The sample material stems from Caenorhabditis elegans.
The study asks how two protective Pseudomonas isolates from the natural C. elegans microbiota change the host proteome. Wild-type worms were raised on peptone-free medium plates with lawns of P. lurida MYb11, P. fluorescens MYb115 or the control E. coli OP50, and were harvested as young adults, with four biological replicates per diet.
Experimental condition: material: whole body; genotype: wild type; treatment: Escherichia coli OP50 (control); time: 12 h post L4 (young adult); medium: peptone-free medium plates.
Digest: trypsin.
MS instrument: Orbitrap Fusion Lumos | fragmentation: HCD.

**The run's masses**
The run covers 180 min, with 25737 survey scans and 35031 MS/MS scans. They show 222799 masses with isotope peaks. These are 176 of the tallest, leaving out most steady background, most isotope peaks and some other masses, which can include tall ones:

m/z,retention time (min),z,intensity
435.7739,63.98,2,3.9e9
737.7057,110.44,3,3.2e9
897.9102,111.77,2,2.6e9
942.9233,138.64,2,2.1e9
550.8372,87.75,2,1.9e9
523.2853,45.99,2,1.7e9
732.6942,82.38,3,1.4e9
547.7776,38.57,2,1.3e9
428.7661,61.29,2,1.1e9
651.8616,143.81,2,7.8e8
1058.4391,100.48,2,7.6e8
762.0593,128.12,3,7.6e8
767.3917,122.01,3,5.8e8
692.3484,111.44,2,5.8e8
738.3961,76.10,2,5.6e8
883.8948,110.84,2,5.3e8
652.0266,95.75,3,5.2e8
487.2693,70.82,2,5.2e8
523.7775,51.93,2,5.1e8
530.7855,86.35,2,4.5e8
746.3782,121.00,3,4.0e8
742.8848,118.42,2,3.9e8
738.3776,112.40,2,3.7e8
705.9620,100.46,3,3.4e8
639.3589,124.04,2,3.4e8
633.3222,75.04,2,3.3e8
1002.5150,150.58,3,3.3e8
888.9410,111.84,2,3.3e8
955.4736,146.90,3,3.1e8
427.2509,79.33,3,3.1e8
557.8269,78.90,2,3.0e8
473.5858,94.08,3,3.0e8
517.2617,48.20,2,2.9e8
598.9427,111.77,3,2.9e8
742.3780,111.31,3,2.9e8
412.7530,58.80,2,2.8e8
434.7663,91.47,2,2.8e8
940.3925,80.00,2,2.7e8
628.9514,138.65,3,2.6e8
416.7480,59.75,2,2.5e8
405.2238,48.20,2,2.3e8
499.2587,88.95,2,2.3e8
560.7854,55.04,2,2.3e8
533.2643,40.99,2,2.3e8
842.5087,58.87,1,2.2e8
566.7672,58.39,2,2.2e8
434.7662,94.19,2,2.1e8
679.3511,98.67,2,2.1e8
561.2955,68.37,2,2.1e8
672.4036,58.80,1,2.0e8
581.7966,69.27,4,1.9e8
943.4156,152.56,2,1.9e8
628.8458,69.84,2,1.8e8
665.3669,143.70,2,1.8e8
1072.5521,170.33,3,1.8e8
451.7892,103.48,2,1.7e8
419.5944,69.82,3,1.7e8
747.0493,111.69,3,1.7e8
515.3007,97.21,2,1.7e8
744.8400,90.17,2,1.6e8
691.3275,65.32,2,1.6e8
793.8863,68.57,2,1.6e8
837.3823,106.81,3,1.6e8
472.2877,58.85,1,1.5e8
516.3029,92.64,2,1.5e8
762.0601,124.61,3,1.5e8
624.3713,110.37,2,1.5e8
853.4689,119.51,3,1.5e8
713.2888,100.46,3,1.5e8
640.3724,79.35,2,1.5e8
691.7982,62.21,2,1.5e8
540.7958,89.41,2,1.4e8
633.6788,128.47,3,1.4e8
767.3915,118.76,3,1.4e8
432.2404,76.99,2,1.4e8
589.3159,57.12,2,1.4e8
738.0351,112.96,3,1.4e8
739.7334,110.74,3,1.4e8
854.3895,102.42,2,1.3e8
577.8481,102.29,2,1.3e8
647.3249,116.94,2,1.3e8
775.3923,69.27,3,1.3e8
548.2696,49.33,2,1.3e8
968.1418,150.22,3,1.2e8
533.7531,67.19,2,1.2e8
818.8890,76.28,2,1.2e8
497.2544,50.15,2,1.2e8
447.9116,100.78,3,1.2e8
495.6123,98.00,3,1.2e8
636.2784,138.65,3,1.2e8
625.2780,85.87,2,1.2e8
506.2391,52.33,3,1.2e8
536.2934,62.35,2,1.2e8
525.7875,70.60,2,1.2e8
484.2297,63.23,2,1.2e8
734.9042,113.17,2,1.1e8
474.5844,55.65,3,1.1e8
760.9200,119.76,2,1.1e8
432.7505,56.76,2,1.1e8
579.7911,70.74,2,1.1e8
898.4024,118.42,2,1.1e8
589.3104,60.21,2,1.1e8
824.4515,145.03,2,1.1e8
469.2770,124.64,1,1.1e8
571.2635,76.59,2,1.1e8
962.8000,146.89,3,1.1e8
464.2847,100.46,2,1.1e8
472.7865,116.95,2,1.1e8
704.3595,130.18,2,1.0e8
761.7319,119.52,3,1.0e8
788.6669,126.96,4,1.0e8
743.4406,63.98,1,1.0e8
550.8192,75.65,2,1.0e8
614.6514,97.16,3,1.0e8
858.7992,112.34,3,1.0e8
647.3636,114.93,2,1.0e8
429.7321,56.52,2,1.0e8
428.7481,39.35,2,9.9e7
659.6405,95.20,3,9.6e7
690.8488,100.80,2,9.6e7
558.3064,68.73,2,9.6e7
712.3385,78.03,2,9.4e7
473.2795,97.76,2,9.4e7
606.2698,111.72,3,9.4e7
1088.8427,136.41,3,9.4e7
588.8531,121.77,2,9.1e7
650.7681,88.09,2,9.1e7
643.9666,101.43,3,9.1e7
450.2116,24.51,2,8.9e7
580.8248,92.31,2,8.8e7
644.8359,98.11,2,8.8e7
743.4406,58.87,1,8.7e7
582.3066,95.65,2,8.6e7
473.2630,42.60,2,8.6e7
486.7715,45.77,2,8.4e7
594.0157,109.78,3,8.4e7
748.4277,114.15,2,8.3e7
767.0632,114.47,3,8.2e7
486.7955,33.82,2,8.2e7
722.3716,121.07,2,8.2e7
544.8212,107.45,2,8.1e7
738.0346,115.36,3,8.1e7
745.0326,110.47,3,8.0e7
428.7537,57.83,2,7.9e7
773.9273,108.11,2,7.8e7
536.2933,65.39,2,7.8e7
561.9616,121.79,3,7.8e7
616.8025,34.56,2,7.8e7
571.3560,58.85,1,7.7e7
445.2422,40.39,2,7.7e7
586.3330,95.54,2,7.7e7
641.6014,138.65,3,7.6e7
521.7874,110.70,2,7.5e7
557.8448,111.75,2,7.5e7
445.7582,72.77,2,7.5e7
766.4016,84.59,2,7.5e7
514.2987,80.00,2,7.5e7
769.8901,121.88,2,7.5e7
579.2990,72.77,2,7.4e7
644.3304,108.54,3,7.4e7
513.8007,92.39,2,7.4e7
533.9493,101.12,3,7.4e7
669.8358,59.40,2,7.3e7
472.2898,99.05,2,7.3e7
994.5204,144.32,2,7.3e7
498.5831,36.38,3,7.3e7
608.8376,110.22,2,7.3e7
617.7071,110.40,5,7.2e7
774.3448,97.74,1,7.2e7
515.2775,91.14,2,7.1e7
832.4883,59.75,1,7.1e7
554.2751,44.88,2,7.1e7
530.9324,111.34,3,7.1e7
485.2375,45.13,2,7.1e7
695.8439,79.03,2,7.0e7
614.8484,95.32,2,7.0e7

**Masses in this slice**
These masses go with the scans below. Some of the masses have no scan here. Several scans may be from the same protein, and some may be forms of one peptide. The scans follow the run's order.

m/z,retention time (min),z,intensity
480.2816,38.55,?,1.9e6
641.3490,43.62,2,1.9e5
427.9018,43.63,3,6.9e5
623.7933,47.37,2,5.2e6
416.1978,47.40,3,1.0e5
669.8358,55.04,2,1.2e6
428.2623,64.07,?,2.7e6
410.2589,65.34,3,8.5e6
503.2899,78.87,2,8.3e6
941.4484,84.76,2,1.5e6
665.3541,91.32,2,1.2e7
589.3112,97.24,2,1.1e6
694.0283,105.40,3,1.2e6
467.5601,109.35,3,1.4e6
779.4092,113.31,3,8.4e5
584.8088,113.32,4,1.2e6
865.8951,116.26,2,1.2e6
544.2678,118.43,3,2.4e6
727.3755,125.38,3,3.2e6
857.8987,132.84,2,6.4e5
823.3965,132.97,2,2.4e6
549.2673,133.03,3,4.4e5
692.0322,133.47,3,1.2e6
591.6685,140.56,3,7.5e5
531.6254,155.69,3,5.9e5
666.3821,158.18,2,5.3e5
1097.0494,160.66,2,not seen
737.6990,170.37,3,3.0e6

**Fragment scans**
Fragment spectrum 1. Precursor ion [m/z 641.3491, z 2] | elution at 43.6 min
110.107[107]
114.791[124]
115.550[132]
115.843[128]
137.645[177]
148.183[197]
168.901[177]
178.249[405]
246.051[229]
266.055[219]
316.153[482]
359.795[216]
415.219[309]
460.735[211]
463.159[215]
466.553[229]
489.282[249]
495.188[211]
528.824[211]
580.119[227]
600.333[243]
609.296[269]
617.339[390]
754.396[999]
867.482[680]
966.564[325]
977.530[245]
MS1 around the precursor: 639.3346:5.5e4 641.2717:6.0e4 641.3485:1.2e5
First choice: SDIVLHQQVSR, confident
Source protein: Putative UDP-glucuronosyltransferase ugt-58 (ugt-58, Q20086)
Matched peaks: 316.153 = b3, 415.219 = b4, 489.282 = y4, 617.339 = y5, 754.396 = y6, 867.482 = y7, 966.564 = y8

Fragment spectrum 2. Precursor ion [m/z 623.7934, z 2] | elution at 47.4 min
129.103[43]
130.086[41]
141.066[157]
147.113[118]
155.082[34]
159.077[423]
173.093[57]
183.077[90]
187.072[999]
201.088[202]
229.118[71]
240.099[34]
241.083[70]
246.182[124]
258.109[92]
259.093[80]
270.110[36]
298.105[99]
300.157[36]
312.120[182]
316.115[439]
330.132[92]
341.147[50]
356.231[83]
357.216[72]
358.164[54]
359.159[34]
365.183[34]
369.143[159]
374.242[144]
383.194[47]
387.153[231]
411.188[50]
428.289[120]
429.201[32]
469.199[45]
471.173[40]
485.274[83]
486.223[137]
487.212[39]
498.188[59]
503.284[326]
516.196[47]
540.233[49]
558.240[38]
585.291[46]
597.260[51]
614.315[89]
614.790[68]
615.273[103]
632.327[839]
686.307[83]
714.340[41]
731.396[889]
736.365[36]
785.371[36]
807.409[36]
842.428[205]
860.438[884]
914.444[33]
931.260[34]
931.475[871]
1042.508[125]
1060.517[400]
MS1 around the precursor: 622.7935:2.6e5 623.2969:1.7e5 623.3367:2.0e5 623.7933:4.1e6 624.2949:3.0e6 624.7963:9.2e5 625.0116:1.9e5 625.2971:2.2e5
First choice: GEEAEVEEQVK, confident
Source protein: T-complex protein 1 subunit theta (cct-8, Q9N358)
Matched peaks: 129.103 = y1-H2O, 130.086 = y1-NH3, 147.113 = y1, 159.077 = a2, 173.093 = int(EA-CO), 183.077 = int(EA-H2O), 187.072 = b2, 201.088 = int(EA), 229.118 = int(EV), 240.099 = int(EQ-H2O), 241.083 = int(EE-H2O), 246.182 = y2, 258.109 = int(EQ), 259.093 = int(EE), 298.105 = b3-H2O, 300.157 = int(AEV), 312.120 = int(EEA-H2O), 316.115 = b3, 330.132 = int(EEA), 356.231 = y3-H2O, 357.216 = y3-NH3, 358.164 = int(EVE), 359.159 = a4, 369.143 = b4-H2O, 374.242 = y3, 387.153 = b4, 429.201 = int(EAEV), 485.274 = y4-H2O, 486.223 = int(VEEQ), 498.188 = b5-H2O, 503.284 = y4, 516.196 = b5, 614.315 = y5-H2O, 614.790 = prec-H2O++, 632.327 = y5, 731.396 = y6, 842.428 = y7-H2O, 860.438 = y7, 914.444 = y8-NH3, 931.475 = y8, 1042.508 = y9-H2O, 1060.517 = y9

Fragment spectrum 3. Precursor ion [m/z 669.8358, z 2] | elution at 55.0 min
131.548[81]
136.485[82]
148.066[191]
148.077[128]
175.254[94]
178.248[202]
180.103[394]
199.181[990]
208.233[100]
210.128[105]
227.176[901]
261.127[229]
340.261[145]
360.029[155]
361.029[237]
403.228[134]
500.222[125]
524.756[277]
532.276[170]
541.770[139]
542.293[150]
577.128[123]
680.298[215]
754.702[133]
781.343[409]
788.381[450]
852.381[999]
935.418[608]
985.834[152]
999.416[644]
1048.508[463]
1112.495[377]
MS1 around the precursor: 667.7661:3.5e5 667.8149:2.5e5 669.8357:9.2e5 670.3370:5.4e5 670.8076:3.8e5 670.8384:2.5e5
First choice: IIIM[Oxidation]ATEM[Oxidation]QEK, confident
Source protein: T-complex protein 1 subunit theta (cct-8, Q9N358)
Matched peaks: 199.181 = a2, 227.176 = b2, 261.127 = int(IM[Oxidation]), 340.261 = b3, 680.298 = y5, 781.343 = y6, 788.381 = y7-CH4SO, 852.381 = y7, 935.418 = y8-CH4SO, 999.416 = y8, 1048.508 = y9-CH4SO, 1112.495 = y9

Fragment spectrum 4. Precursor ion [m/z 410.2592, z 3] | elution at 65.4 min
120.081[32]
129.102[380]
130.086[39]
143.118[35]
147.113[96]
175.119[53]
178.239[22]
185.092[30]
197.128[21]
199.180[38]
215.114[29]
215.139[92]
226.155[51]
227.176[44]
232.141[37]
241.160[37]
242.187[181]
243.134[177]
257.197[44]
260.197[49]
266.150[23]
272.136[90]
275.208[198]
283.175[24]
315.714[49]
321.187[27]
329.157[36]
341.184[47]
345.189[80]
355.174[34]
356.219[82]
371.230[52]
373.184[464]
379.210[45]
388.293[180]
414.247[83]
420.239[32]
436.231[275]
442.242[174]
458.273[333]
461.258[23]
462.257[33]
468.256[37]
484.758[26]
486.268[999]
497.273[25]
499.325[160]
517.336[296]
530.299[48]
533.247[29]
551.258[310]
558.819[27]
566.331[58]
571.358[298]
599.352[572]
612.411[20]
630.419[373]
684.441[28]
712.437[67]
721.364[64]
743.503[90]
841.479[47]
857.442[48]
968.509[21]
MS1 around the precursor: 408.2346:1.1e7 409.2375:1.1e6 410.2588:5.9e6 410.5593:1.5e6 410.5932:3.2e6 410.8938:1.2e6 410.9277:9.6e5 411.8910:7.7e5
First choice: SERLLLKELK, likely
Matched peaks: 129.102 = y1-H2O, 130.086 = y1-NH3, 147.113 = y1, 199.180 = int(LL-CO), 215.139 = int(EL-CO), 227.176 = int(LL), 242.187 = y2-H2O, 243.134 = int(EL), 260.197 = y2, 315.714 = y5++, 345.189 = a3, 355.174 = b3-H2O, 371.230 = y3-H2O, 373.184 = b3, 458.273 = a4, 468.256 = b4-H2O, 486.268 = b4, 499.325 = y4-H2O, 517.336 = y4, 571.358 = a5, 599.352 = b5, 612.411 = y5-H2O, 630.419 = y5, 684.441 = a6, 712.437 = b6, 743.503 = y6

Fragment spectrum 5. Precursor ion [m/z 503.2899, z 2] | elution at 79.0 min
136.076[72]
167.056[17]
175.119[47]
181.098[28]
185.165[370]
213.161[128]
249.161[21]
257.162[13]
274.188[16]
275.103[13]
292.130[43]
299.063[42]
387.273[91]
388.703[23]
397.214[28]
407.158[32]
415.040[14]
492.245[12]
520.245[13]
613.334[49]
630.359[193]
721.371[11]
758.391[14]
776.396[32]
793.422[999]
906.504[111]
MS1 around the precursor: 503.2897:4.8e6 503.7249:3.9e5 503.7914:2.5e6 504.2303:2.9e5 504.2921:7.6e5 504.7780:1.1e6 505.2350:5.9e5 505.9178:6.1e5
First choice: VIYQDIVR, confident
Source protein: 2,3-bisphosphoglycerate-independent phosphoglycerate mutase (ipgm-1, G5EFZ1)
Matched peaks: 136.076 = Imm-Y, 175.119 = y1, 185.165 = a2, 213.161 = b2, 257.162 = y2-NH3, 274.188 = y2, 292.130 = int(YQ), 387.273 = y3, 388.703 = y6-NH3++, 397.214 = y6++, 407.158 = int(YQD), 520.245 = int(IYQD), 613.334 = y5-NH3, 630.359 = y5, 776.396 = y6-NH3, 793.422 = y6, 906.504 = y7

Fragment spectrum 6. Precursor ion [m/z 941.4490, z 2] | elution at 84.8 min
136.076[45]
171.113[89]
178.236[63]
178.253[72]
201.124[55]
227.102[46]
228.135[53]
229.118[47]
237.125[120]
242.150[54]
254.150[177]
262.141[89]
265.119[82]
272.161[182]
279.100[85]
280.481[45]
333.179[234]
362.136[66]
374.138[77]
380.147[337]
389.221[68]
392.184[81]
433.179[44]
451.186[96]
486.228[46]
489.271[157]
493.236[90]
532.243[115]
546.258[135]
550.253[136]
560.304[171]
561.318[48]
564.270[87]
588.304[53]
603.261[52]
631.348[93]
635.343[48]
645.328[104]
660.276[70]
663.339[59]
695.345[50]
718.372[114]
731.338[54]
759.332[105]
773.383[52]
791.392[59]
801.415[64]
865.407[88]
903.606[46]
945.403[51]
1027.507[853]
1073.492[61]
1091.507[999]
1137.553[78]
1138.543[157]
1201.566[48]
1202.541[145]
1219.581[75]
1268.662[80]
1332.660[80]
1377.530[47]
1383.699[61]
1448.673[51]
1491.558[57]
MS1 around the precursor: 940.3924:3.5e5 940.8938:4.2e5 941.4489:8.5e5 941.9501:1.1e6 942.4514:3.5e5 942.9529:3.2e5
First choice: VATYDLQPEM[Oxidation]SAAGVADK, confident
Source protein: 2,3-bisphosphoglycerate-independent phosphoglycerate mutase (ipgm-1, G5EFZ1)
Matched peaks: 136.076 = Imm-Y, 171.113 = b2, 201.124 = int(DL-CO), 227.102 = int(PE), 228.135 = int(AGV), 229.118 = int(DL), 237.125 = int(TY-CO), 242.150 = int(LQ), 254.150 = b3-H2O, 262.141 = y2, 265.119 = int(TY), 272.161 = b3, 279.100 = int(YD), 333.179 = y3, 362.136 = int(TYD-H2O), 374.138 = int(PEM[Oxidation]), 380.147 = int(TYD), 392.184 = int(YDL), 451.186 = int(ATYD), 489.271 = y5, 532.243 = b5-H2O, 546.258 = y11++, 550.253 = b5, 560.304 = y6, 631.348 = y7, 635.343 = a6, 645.328 = b6-H2O, 663.339 = b6, 718.372 = y8, 773.383 = b7-H2O, 791.392 = b7, 801.415 = y9-CH4SO, 865.407 = y9, 1027.507 = y11-CH4SO, 1073.492 = y11-H2O, 1091.507 = y11, 1201.566 = y12-H2O, 1202.541 = y12-NH3, 1219.581 = y12, 1268.662 = y13-CH4SO, 1332.660 = y13

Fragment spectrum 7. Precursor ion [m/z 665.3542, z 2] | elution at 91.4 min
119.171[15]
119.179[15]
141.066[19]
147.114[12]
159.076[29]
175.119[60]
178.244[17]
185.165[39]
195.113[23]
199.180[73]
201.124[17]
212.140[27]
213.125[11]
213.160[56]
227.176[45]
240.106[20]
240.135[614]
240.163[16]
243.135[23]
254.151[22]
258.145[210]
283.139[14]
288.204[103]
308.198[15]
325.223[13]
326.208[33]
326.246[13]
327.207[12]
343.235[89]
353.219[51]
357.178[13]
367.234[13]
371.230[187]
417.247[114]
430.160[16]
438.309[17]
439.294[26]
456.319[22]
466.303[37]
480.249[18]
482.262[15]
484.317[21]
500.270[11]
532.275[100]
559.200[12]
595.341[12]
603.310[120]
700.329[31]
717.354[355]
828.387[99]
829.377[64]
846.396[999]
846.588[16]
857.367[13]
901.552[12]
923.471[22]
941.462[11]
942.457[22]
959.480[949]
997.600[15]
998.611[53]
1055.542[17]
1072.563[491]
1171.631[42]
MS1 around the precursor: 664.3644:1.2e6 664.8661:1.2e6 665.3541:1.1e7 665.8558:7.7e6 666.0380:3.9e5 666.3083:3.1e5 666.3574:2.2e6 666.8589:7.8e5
First choice: GTVLIENADELR, confident
Source protein: T-complex protein 1 subunit theta (cct-8, Q9N358)
Matched peaks: 141.066 = b2-H2O, 159.076 = b2, 175.119 = y1, 185.165 = int(VL-CO), 199.180 = int(LI-CO), 201.124 = int(TV), 213.160 = int(VL), 227.176 = int(LI), 240.135 = b3-H2O, 243.135 = int(IE), 258.145 = b3, 288.204 = y2, 326.246 = int(VLI), 343.235 = a4, 353.219 = b4-H2O, 357.178 = int(IEN), 371.230 = b4, 417.247 = y3, 430.160 = int(ENAD), 456.319 = a5, 466.303 = b5-H2O, 480.249 = y8++, 484.317 = b5, 532.275 = y4, 595.341 = b6-H2O, 603.310 = y5, 700.329 = y6-NH3, 717.354 = y6, 828.387 = y7-H2O, 829.377 = y7-NH3, 846.396 = y7, 941.462 = y8-H2O, 942.457 = y8-NH3, 959.480 = y8, 1055.542 = y9-NH3, 1072.563 = y9, 1171.631 = y10

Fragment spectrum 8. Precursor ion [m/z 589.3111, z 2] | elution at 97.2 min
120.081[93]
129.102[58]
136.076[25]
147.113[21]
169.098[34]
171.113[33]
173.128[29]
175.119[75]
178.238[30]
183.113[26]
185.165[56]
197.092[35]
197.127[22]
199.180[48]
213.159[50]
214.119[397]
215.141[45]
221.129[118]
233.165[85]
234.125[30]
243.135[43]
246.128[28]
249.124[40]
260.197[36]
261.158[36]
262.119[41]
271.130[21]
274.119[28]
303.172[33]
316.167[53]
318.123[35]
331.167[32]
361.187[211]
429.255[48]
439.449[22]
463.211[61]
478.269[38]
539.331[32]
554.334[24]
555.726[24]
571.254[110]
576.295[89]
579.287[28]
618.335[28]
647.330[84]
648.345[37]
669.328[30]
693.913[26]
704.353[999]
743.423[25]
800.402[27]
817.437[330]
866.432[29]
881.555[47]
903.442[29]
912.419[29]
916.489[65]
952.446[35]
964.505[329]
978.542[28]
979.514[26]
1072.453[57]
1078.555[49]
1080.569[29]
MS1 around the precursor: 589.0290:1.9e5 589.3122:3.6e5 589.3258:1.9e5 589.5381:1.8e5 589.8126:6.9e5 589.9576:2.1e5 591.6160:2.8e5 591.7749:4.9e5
First choice: VNFIGAIQC[Carbamidomethyl]R, confident
Source protein: Putative UDP-glucuronosyltransferase ugt-58 (ugt-58, Q20086)
Matched peaks: 120.081 = Imm-F, 171.113 = int(IG), 175.119 = y1, 197.092 = b2-NH3, 214.119 = b2, 233.165 = int(FI-CO), 234.125 = int(NF-CO), 261.158 = int(FI), 262.119 = int(NF), 318.123 = y2-NH3, 361.187 = b3, 463.211 = y3, 576.295 = y4, 647.330 = y5, 704.353 = y6, 817.437 = y7, 964.505 = y8, 1078.555 = y9

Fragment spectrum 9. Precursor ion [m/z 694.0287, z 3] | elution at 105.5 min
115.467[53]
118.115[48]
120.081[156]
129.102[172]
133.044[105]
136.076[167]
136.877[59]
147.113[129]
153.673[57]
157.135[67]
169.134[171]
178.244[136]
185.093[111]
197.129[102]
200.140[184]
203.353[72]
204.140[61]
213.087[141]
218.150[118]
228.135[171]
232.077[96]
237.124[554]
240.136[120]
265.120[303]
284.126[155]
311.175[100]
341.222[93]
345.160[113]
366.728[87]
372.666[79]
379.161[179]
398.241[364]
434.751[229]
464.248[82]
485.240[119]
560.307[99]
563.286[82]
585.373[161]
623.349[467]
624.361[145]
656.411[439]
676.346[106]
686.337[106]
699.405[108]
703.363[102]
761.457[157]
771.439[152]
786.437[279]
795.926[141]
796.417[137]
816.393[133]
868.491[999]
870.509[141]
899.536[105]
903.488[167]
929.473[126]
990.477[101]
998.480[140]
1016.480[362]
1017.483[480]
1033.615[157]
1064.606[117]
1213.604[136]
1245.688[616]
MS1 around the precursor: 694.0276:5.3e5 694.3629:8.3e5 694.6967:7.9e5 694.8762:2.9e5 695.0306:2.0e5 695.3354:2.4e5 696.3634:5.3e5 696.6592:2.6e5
First choice: KAPESGSPDFPVPDAPLTVR, probable
Source protein: B3/B4 tRNA-binding domain-containing protein (CELE_Y54E10A.6, Q9N3F2)
Matched peaks: 120.081 = Imm-F, 200.140 = b2, 284.126 = int(PDA), 434.751 = y8++, 585.373 = y5, 656.411 = y6, 771.439 = y7, 868.491 = y8, 1016.480 = b10, 1064.606 = y10

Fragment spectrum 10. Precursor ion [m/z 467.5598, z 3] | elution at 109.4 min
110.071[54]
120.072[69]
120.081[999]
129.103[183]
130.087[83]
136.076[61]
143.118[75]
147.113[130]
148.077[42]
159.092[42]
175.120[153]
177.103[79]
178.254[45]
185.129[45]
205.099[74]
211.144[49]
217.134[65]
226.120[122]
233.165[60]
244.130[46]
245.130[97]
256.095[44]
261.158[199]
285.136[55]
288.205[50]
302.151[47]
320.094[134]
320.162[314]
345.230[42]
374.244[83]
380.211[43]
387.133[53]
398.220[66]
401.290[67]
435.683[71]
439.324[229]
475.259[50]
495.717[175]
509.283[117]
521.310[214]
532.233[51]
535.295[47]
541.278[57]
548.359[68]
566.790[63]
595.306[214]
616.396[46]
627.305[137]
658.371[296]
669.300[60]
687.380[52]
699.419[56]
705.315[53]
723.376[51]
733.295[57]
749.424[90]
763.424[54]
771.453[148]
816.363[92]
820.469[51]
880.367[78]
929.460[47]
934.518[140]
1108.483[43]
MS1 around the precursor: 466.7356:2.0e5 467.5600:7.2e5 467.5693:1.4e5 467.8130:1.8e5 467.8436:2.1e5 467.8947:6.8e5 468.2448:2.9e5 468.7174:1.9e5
First choice: FGDM[Oxidation]YLHFLNK, confident
Source protein: T-complex protein 1 subunit theta (cct-8, Q9N358)
Matched peaks: 110.071 = Imm-H, 120.081 = Imm-F, 129.103 = y1-H2O, 130.087 = y1-NH3, 136.076 = Imm-Y, 147.113 = y1, 177.103 = a2, 205.099 = b2, 244.130 = y2-NH3, 261.158 = y2, 285.136 = int(HF), 320.094 = int(GDM[Oxidation]), 374.244 = y3, 398.220 = int(LHF), 509.283 = y8-CH4SO++, 521.310 = y4, 541.278 = y8++, 595.306 = y10-CH4SO++, 627.305 = y10++, 658.371 = y5, 771.453 = y6, 880.367 = b7, 934.518 = y7

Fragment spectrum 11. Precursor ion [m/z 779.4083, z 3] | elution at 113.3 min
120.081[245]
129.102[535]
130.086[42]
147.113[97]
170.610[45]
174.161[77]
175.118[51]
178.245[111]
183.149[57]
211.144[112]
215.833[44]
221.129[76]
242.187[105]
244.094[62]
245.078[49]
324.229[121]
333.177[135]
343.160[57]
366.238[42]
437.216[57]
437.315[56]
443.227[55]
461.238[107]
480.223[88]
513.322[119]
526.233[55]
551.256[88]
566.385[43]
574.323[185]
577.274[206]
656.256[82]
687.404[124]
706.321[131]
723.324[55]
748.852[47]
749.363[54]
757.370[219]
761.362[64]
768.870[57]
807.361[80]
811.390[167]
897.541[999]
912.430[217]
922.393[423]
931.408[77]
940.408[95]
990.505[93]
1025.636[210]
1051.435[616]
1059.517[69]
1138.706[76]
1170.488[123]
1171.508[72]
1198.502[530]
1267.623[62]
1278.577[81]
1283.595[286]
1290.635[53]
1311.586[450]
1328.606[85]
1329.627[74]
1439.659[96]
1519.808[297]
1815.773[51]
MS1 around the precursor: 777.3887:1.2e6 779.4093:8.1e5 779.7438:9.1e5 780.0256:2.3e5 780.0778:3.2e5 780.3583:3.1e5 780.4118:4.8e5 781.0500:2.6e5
First choice: RYAADETDEFLKPIILQGEK, confident
Source protein: 2,3-bisphosphoglycerate-independent phosphoglycerate mutase (ipgm-1, G5EFZ1)
Matched peaks: 120.081 = Imm-F, 129.102 = y1-H2O, 130.086 = y1-NH3, 147.113 = y1, 183.149 = int(PI-CO), 211.144 = int(PI), 242.187 = int(LK), 245.078 = int(DE), 324.229 = int(PII), 333.177 = y3, 437.315 = int(PIIL), 443.227 = y4-H2O, 461.238 = y4, 513.322 = y9++, 574.323 = y5, 577.274 = b5, 687.404 = y6, 706.321 = b6, 768.870 = b13++, 807.361 = b7, 897.541 = y8, 922.393 = b8, 1025.636 = y9, 1051.435 = b9, 1198.502 = b10, 1283.595 = a11, 1311.586 = b11

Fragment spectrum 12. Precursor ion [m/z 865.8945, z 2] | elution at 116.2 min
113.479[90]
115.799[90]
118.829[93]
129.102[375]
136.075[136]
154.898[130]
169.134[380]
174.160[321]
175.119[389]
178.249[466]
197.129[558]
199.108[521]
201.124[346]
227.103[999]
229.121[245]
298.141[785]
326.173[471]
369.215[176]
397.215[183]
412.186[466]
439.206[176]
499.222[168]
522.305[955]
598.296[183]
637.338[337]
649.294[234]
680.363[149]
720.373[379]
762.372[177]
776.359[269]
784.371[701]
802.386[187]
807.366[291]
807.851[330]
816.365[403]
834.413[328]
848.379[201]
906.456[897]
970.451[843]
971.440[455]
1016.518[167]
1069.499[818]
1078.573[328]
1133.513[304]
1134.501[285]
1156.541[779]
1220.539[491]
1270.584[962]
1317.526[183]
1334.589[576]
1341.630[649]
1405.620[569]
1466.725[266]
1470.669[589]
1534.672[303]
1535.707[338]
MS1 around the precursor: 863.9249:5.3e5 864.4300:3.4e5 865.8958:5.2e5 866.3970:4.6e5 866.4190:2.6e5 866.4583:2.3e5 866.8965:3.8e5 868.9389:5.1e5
First choice: VPEANSYWM[Oxidation]DSFIR, confident
Source protein: Dihydrolipoyllysine-residue acetyltransferase component of pyruvate dehydrogenase complex, mitochondrial (dlat-1, Q19749)
Matched peaks: 136.075 = Imm-Y, 169.134 = a2, 175.119 = y1, 197.129 = b2, 298.141 = int(PEA), 326.173 = b3, 369.215 = a4, 397.215 = b4, 412.186 = int(PEAN), 522.305 = y4, 637.338 = y5, 720.373 = y6-CH4SO, 784.371 = y6, 807.366 = y13-H2O++, 807.851 = y13-NH3++, 816.365 = y13++, 906.456 = y7-CH4SO, 970.451 = y7, 1133.513 = y8, 1156.541 = y9-CH4SO, 1220.539 = y9, 1270.584 = y10-CH4SO, 1334.589 = y10, 1341.630 = y11-CH4SO, 1405.620 = y11, 1470.669 = y12-CH4SO, 1534.672 = y12

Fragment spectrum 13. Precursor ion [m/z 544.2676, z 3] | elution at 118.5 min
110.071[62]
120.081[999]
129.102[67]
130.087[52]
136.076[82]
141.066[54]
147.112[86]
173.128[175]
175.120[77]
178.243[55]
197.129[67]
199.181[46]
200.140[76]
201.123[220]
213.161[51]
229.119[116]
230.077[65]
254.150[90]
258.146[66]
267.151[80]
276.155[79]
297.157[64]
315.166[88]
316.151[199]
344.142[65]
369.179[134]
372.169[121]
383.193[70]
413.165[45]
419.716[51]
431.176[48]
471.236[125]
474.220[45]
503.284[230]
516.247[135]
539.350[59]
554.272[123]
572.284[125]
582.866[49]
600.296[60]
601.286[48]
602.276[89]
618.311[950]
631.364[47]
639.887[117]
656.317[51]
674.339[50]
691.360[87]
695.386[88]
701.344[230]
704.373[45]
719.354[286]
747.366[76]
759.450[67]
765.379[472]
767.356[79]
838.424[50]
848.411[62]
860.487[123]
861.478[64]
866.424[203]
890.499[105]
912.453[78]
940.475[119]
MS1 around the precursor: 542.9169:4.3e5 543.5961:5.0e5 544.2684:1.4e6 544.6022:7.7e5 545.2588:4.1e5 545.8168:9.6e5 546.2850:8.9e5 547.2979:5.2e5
First choice: YAHVTFFFN[Deamidated]GGLEK, confident
Source protein: 2,3-bisphosphoglycerate-independent phosphoglycerate mutase (ipgm-1, G5EFZ1)
Matched peaks: 110.071 = Imm-H, 120.081 = Imm-F, 129.102 = y1-H2O, 130.087 = y1-NH3, 136.076 = Imm-Y, 147.112 = y1, 173.128 = int(VT-CO), 201.123 = int(VT), 230.077 = int(N[Deamidated]GG), 258.146 = y2-H2O, 276.155 = y2, 372.169 = b3, 383.193 = y7++, 471.236 = b4, 503.284 = y5, 554.272 = b5-H2O, 572.284 = b5, 600.296 = y6-H2O, 601.286 = y6-NH3, 618.311 = y6, 691.360 = a6, 701.344 = b6-H2O, 719.354 = b6, 747.366 = y7-H2O, 765.379 = y7, 838.424 = a7, 848.411 = b7-H2O, 866.424 = b7, 912.453 = y8

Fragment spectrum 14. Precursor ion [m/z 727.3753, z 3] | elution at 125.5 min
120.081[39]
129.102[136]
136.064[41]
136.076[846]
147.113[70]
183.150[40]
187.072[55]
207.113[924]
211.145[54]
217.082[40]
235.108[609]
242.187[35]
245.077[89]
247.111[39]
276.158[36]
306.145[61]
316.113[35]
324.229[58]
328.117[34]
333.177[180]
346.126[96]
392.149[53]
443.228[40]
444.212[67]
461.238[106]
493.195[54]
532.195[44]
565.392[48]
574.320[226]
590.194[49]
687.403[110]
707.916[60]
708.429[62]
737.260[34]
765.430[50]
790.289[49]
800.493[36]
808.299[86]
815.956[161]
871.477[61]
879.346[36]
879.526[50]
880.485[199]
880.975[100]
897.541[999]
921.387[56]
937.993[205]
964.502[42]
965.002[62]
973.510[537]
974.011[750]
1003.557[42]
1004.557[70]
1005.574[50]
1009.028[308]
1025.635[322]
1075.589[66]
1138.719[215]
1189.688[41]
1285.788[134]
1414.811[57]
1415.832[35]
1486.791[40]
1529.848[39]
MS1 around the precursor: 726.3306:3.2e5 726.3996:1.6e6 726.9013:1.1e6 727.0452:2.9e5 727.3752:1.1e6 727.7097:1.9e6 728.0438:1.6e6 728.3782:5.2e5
Relative to scan 11, this peptide measures about 156.10 Da lighter. The peaks in common include scan 11's y1, y3, y4, y5, y6, y8 and y9.
First choice: YAADETDEFLKPIILQGEK, confident
Source protein: 2,3-bisphosphoglycerate-independent phosphoglycerate mutase (ipgm-1, G5EFZ1)
Matched peaks: 120.081 = Imm-F, 129.102 = y1-H2O, 136.076 = Imm-Y, 147.113 = y1, 183.150 = int(PI-CO), 187.072 = int(AD), 207.113 = a2, 211.145 = int(PI), 217.082 = int(TD), 235.108 = b2, 242.187 = int(LK), 245.077 = int(DE), 276.158 = y2, 306.145 = b3, 316.113 = int(ADE), 324.229 = int(PII), 328.117 = int(DET-H2O), 333.177 = y3, 346.126 = int(DET), 443.228 = y4-H2O, 444.212 = y4-NH3, 461.238 = y4, 493.195 = int(TDEF), 574.320 = y5, 687.403 = y6, 707.916 = y12++, 765.430 = y13++, 800.493 = y7, 815.956 = y14++, 871.477 = y15-H2O++, 879.526 = y8-H2O, 880.485 = y15++, 897.541 = y8, 937.993 = y16++, 964.502 = y17-H2O++, 965.002 = y17-NH3++, 973.510 = y17++, 974.011 = y17++ isotope, 1009.028 = y18++, 1025.635 = y9, 1138.719 = y10, 1285.788 = y11, 1529.848 = y13

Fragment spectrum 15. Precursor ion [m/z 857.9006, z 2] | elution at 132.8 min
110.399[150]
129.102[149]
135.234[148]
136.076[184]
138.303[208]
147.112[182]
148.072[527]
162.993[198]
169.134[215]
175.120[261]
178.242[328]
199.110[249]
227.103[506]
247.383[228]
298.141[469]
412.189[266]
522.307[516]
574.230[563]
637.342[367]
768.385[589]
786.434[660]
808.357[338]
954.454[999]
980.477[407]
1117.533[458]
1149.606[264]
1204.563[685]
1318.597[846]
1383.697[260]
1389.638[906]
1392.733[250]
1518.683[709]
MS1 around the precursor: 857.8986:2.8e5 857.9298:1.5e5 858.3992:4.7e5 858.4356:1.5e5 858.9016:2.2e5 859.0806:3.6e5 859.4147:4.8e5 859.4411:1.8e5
Against scan 12, the neutral mass is about 15.99 Da lighter. Recurring here: that scan's y1, y4 and y5. Moved by the same mass: scan 12's y6 to 768.385, y7 to 954.454, y8 to 1117.533, y9 to 1204.563, y10 to 1318.597.
First choice: VPEANSYWMDSFIR, confident
Source protein: Dihydrolipoyllysine-residue acetyltransferase component of pyruvate dehydrogenase complex, mitochondrial (dlat-1, Q19749)
Matched peaks: 136.076 = Imm-Y, 169.134 = a2, 175.120 = y1, 199.110 = int(PE-CO), 227.103 = int(PE), 298.141 = int(PEA), 412.189 = int(PEAN), 522.307 = y4, 637.342 = y5, 768.385 = y6, 808.357 = y13++, 954.454 = y7, 1117.533 = y8, 1204.563 = y9, 1318.597 = y10, 1389.638 = y11, 1518.683 = y12

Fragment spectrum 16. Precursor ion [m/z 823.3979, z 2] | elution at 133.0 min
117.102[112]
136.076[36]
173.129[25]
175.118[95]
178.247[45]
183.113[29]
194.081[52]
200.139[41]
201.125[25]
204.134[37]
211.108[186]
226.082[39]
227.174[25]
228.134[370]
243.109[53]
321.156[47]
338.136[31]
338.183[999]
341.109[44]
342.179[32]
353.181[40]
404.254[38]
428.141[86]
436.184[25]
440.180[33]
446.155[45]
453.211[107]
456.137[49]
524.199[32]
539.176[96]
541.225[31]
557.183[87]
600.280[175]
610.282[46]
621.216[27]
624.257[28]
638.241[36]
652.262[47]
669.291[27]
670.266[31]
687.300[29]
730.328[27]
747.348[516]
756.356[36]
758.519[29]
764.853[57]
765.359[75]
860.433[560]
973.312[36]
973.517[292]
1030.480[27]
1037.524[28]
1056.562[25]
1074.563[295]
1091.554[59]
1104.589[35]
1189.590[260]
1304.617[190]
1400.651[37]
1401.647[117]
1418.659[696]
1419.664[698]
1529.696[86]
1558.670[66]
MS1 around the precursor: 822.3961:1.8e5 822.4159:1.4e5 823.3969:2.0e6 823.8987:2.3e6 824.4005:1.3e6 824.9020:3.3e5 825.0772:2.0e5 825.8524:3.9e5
First choice: VQNDDTIIFFDYR, confident
Source protein: 2,3-bisphosphoglycerate-independent phosphoglycerate mutase (ipgm-1, G5EFZ1)
Matched peaks: 136.076 = Imm-Y, 175.118 = y1, 200.139 = a2, 211.108 = b2-NH3, 227.174 = int(II), 228.134 = b2, 243.109 = int(QN), 321.156 = y2-NH3, 338.183 = y2, 342.179 = b3, 436.184 = y3-NH3, 440.180 = b4-NH3, 446.155 = int(NDDT), 453.211 = y3, 600.280 = y4, 730.328 = y5-NH3, 747.348 = y5, 764.853 = y12-H2O++, 765.359 = y12-H2O++ isotope, 860.433 = y6, 973.517 = y7, 1056.562 = y8-H2O, 1074.563 = y8, 1189.590 = y9, 1304.617 = y10, 1400.651 = y11-H2O, 1401.647 = y11-NH3, 1418.659 = y11, 1419.664 = y11 isotope, 1529.696 = y12-NH3

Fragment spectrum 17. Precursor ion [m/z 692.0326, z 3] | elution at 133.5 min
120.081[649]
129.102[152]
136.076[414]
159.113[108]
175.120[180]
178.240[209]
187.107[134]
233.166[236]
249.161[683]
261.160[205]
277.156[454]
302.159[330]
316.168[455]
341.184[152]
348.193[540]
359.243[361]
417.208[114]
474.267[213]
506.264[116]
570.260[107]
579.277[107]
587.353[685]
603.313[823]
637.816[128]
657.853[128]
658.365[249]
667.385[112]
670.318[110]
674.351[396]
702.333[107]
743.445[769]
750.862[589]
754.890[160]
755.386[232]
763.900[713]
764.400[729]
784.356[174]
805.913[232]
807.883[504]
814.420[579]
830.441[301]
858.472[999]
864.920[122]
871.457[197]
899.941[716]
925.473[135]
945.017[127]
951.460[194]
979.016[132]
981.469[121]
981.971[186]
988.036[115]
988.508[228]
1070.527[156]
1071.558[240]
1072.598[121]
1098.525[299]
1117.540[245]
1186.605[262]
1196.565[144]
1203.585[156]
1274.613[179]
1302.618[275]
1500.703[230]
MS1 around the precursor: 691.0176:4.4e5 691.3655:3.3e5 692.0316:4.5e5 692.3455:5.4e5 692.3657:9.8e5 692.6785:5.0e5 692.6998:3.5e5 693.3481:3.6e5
First choice: VSFLTPDKDNVDGVLDAIR, confident
Source protein: Pre-rRNA-processing protein TSR1 homolog (tag-151, Q19329)
Matched peaks: 120.081 = Imm-F, 159.113 = a2, 175.120 = y1, 187.107 = b2, 316.168 = b3-H2O, 341.184 = int(PDK), 348.193 = int(SFL), 359.243 = y3, 474.267 = y4, 587.353 = y5, 657.853 = y12++, 743.445 = y7, 754.890 = y14-H2O++, 755.386 = y14-NH3++, 763.900 = y14++, 764.400 = y14++ isotope, 805.913 = y15-NH3++, 814.420 = y15++, 858.472 = y8, 871.457 = b8-NH3, 979.016 = y18-H2O++, 1071.558 = y10, 1117.540 = b10, 1186.605 = y11

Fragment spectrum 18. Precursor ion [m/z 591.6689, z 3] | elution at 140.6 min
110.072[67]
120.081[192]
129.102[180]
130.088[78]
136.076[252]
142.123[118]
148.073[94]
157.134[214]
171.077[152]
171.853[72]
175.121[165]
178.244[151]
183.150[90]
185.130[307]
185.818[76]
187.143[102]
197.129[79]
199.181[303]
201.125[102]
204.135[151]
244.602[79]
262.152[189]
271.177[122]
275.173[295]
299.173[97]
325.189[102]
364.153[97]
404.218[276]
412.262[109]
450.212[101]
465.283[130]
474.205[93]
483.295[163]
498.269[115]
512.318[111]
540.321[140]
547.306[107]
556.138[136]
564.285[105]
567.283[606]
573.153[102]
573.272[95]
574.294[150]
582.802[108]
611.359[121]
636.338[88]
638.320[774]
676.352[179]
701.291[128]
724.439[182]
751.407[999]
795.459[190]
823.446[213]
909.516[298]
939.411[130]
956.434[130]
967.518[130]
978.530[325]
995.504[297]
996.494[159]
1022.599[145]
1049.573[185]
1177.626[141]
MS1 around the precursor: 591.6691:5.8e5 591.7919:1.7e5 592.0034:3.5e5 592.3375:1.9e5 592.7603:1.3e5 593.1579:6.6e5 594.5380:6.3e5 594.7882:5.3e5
First choice: ALIGGALGAAGGILAYEAGK, confident
Source protein: CX domain-containing protein (pqn-83, Q9U2K1)
Matched peaks: 129.102 = y1-H2O, 130.088 = y1-NH3, 136.076 = Imm-Y, 157.134 = a2, 185.130 = b2, 204.135 = y2, 275.173 = y3, 299.173 = int(IGGA), 364.153 = int(AYE), 404.218 = y4, 412.262 = b5, 465.283 = b6-H2O, 483.295 = b6, 567.283 = y5, 638.320 = y6, 724.439 = b9, 751.407 = y7, 795.459 = b10, 909.516 = b12, 978.530 = y10, 1022.599 = b13, 1049.573 = y11, 1177.626 = y13

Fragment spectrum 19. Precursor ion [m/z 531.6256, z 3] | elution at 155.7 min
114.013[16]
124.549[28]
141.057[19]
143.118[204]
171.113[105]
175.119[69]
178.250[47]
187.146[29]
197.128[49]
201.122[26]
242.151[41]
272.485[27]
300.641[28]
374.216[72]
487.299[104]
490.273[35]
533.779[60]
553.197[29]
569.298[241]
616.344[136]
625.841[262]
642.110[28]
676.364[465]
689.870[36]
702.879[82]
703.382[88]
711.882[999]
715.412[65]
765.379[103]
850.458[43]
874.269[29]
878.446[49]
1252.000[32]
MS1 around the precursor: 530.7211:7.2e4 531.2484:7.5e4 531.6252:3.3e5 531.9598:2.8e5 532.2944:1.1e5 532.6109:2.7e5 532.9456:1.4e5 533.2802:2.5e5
First choice: GLATIASEIVELAQR plus a sodium ion in place of a proton (+21.982 Da), site not determined, probable
Source protein: Dihydrolipoyllysine-residue acetyltransferase component of pyruvate dehydrogenase complex, mitochondrial (dlat-1, Q19749)
Matched peaks: 143.118 = a2, 171.113 = b2, 175.119 = y1, 242.151 = b3, 374.216 = y3, 487.299 = y4, 533.779 = y9++, 569.298 = y10++, 616.344 = y5, 625.841 = y11++, 676.364 = y12++, 702.879 = y13-H2O++, 703.382 = y13-H2O++ isotope, 711.882 = y13++, 715.412 = y6, 765.379 = b8

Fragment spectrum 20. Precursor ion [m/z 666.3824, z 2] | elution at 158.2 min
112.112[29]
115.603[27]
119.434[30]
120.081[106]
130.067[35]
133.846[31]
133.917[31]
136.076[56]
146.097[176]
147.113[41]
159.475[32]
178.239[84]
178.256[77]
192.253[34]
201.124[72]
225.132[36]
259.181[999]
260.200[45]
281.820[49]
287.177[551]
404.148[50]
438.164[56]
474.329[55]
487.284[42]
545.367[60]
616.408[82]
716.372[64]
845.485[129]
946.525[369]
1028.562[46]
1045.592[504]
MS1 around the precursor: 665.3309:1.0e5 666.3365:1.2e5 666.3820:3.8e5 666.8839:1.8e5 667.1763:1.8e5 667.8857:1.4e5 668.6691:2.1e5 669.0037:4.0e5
First choice: [Delta:H(2)C(2)]-LFVTNDAATILK, likely
Source protein: T-complex protein 1 subunit theta (cct-8, Q9N358), if the peptide is right
Matched peaks: 112.112 = a1, 120.081 = Imm-F, 147.113 = y1, 201.124 = int(VT), 259.181 = a2, 260.200 = y2, 287.177 = b2, 474.329 = y4, 545.367 = y5, 616.408 = y6, 716.372 = b6, 845.485 = y8, 946.525 = y9, 1028.562 = y10-NH3, 1045.592 = y10

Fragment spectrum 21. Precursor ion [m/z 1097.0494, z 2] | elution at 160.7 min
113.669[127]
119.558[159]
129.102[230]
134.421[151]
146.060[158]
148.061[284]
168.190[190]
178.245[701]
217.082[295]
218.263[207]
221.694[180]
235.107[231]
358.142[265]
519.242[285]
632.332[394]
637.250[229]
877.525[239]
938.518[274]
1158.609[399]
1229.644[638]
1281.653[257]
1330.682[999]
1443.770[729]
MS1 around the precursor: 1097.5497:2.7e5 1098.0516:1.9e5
First choice: SEFSGEILTAAINEVIENEK, probable
Source protein: Putative UDP-glucuronosyltransferase ugt-58 (ugt-58, Q20086)
Matched peaks: 129.102 = y1-H2O, 217.082 = b2, 235.107 = int(FS), 519.242 = y4, 632.332 = y5, 637.250 = b6, 1158.609 = y10, 1229.644 = y11, 1330.682 = y12, 1443.770 = y13

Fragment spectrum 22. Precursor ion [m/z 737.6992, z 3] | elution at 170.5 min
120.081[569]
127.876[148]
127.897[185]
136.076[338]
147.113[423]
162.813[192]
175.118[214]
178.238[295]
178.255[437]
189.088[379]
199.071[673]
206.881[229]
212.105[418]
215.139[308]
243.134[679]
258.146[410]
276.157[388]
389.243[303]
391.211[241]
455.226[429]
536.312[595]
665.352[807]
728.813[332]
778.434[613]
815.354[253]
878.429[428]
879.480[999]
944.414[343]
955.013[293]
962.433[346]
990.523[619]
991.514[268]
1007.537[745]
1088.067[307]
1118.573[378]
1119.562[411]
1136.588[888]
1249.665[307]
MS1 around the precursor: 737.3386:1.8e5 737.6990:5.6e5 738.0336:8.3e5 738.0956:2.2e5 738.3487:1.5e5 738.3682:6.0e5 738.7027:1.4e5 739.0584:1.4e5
First choice: DTSPNSGVGFLEQTLEFLEK, confident
Source protein: 2,3-bisphosphoglycerate-independent phosphoglycerate mutase (ipgm-1, G5EFZ1)
Matched peaks: 120.081 = Imm-F, 147.113 = y1, 189.088 = a2, 199.071 = b2-H2O, 212.105 = int(PN), 215.139 = int(TL), 243.134 = int(LE), 258.146 = y2-H2O, 276.157 = y2, 389.243 = y3, 455.226 = int(PNSGV), 536.312 = y4, 665.352 = y5, 778.434 = y6, 815.354 = b9, 879.480 = y7, 944.414 = b10-H2O, 962.433 = b10, 990.523 = y8-NH3, 1007.537 = y8, 1118.573 = y9-H2O, 1119.562 = y9-NH3, 1136.588 = y9, 1249.665 = y10

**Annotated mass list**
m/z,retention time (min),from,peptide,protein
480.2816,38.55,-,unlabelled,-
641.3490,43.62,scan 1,SDIVLHQQVSR,ugt-58
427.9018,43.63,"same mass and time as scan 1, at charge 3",SDIVLHQQVSR,ugt-58
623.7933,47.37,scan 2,GEEAEVEEQVK,cct-8
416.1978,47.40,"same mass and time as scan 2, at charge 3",GEEAEVEEQVK,cct-8
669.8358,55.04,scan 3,IIIM[Oxidation]ATEM[Oxidation]QEK,cct-8
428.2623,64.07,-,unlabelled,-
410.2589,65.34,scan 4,SERLLLKELK (uncertain),-
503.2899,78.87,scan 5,VIYQDIVR,ipgm-1
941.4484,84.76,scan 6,VATYDLQPEM[Oxidation]SAAGVADK,ipgm-1
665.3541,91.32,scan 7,GTVLIENADELR,cct-8
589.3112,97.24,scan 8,VNFIGAIQC[Carbamidomethyl]R,ugt-58
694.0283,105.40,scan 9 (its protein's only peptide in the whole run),KAPESGSPDFPVPDAPLTVR,B3/B4 tRNA-binding domain-containing protein (Q9N3F2) (rests on one peptide)
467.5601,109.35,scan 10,FGDM[Oxidation]YLHFLNK,cct-8
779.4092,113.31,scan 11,RYAADETDEFLKPIILQGEK,ipgm-1
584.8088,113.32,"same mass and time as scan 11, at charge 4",RYAADETDEFLKPIILQGEK,ipgm-1
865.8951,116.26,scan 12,VPEANSYWM[Oxidation]DSFIR,dlat-1
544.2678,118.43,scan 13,YAHVTFFFN[Deamidated]GGLEK,ipgm-1
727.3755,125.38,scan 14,YAADETDEFLKPIILQGEK,ipgm-1
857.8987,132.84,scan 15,VPEANSYWMDSFIR,dlat-1
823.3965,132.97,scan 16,VQNDDTIIFFDYR,ipgm-1
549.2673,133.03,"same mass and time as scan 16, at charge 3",VQNDDTIIFFDYR,ipgm-1
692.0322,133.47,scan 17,VSFLTPDKDNVDGVLDAIR,tag-151
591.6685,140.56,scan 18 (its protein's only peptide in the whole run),ALIGGALGAAGGILAYEAGK,pqn-83 (rests on one peptide)
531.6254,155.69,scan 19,GLATIASEIVELAQR + a sodium ion in place of a proton (+21.982 Da) (site open),dlat-1
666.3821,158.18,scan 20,[Delta:H(2)C(2)]-LFVTNDAATILK (uncertain),"cct-8, if the peptide is right"
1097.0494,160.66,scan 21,SEFSGEILTAAINEVIENEK,ugt-58
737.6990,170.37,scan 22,DTSPNSGVGFLEQTLEFLEK,ipgm-1

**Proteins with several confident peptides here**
- Scans 1, 8 and 21: 3 peptides of Putative UDP-glucuronosyltransferase ugt-58 (ugt-58, Q20086). These scans cover residues 58-68, 265-274 and 411-430 of its 533 residues.
- Scans 2, 3, 7 and 10: 4 peptides of T-complex protein 1 subunit theta (cct-8, Q9N358). These scans cover residues 84-94, 255-266, 271-281 and 297-307 of its 548 residues. Scan 20 may belong here too.
- Scans 5, 6, 11, 13, 14, 16 and 22: 7 peptides of 2,3-bisphosphoglycerate-independent phosphoglycerate mutase (ipgm-1, G5EFZ1). These scans cover residues 98-105, 178-197, 250-269, 272-284, 360-373 and 388-405 of its 539 residues.
- Scans 12, 15 and 19: 2 peptides of Dihydrolipoyllysine-residue acetyltransferase component of pyruvate dehydrogenase complex, mitochondrial (dlat-1, Q19749). These scans cover residues 351-364 and 393-407 of its 507 residues.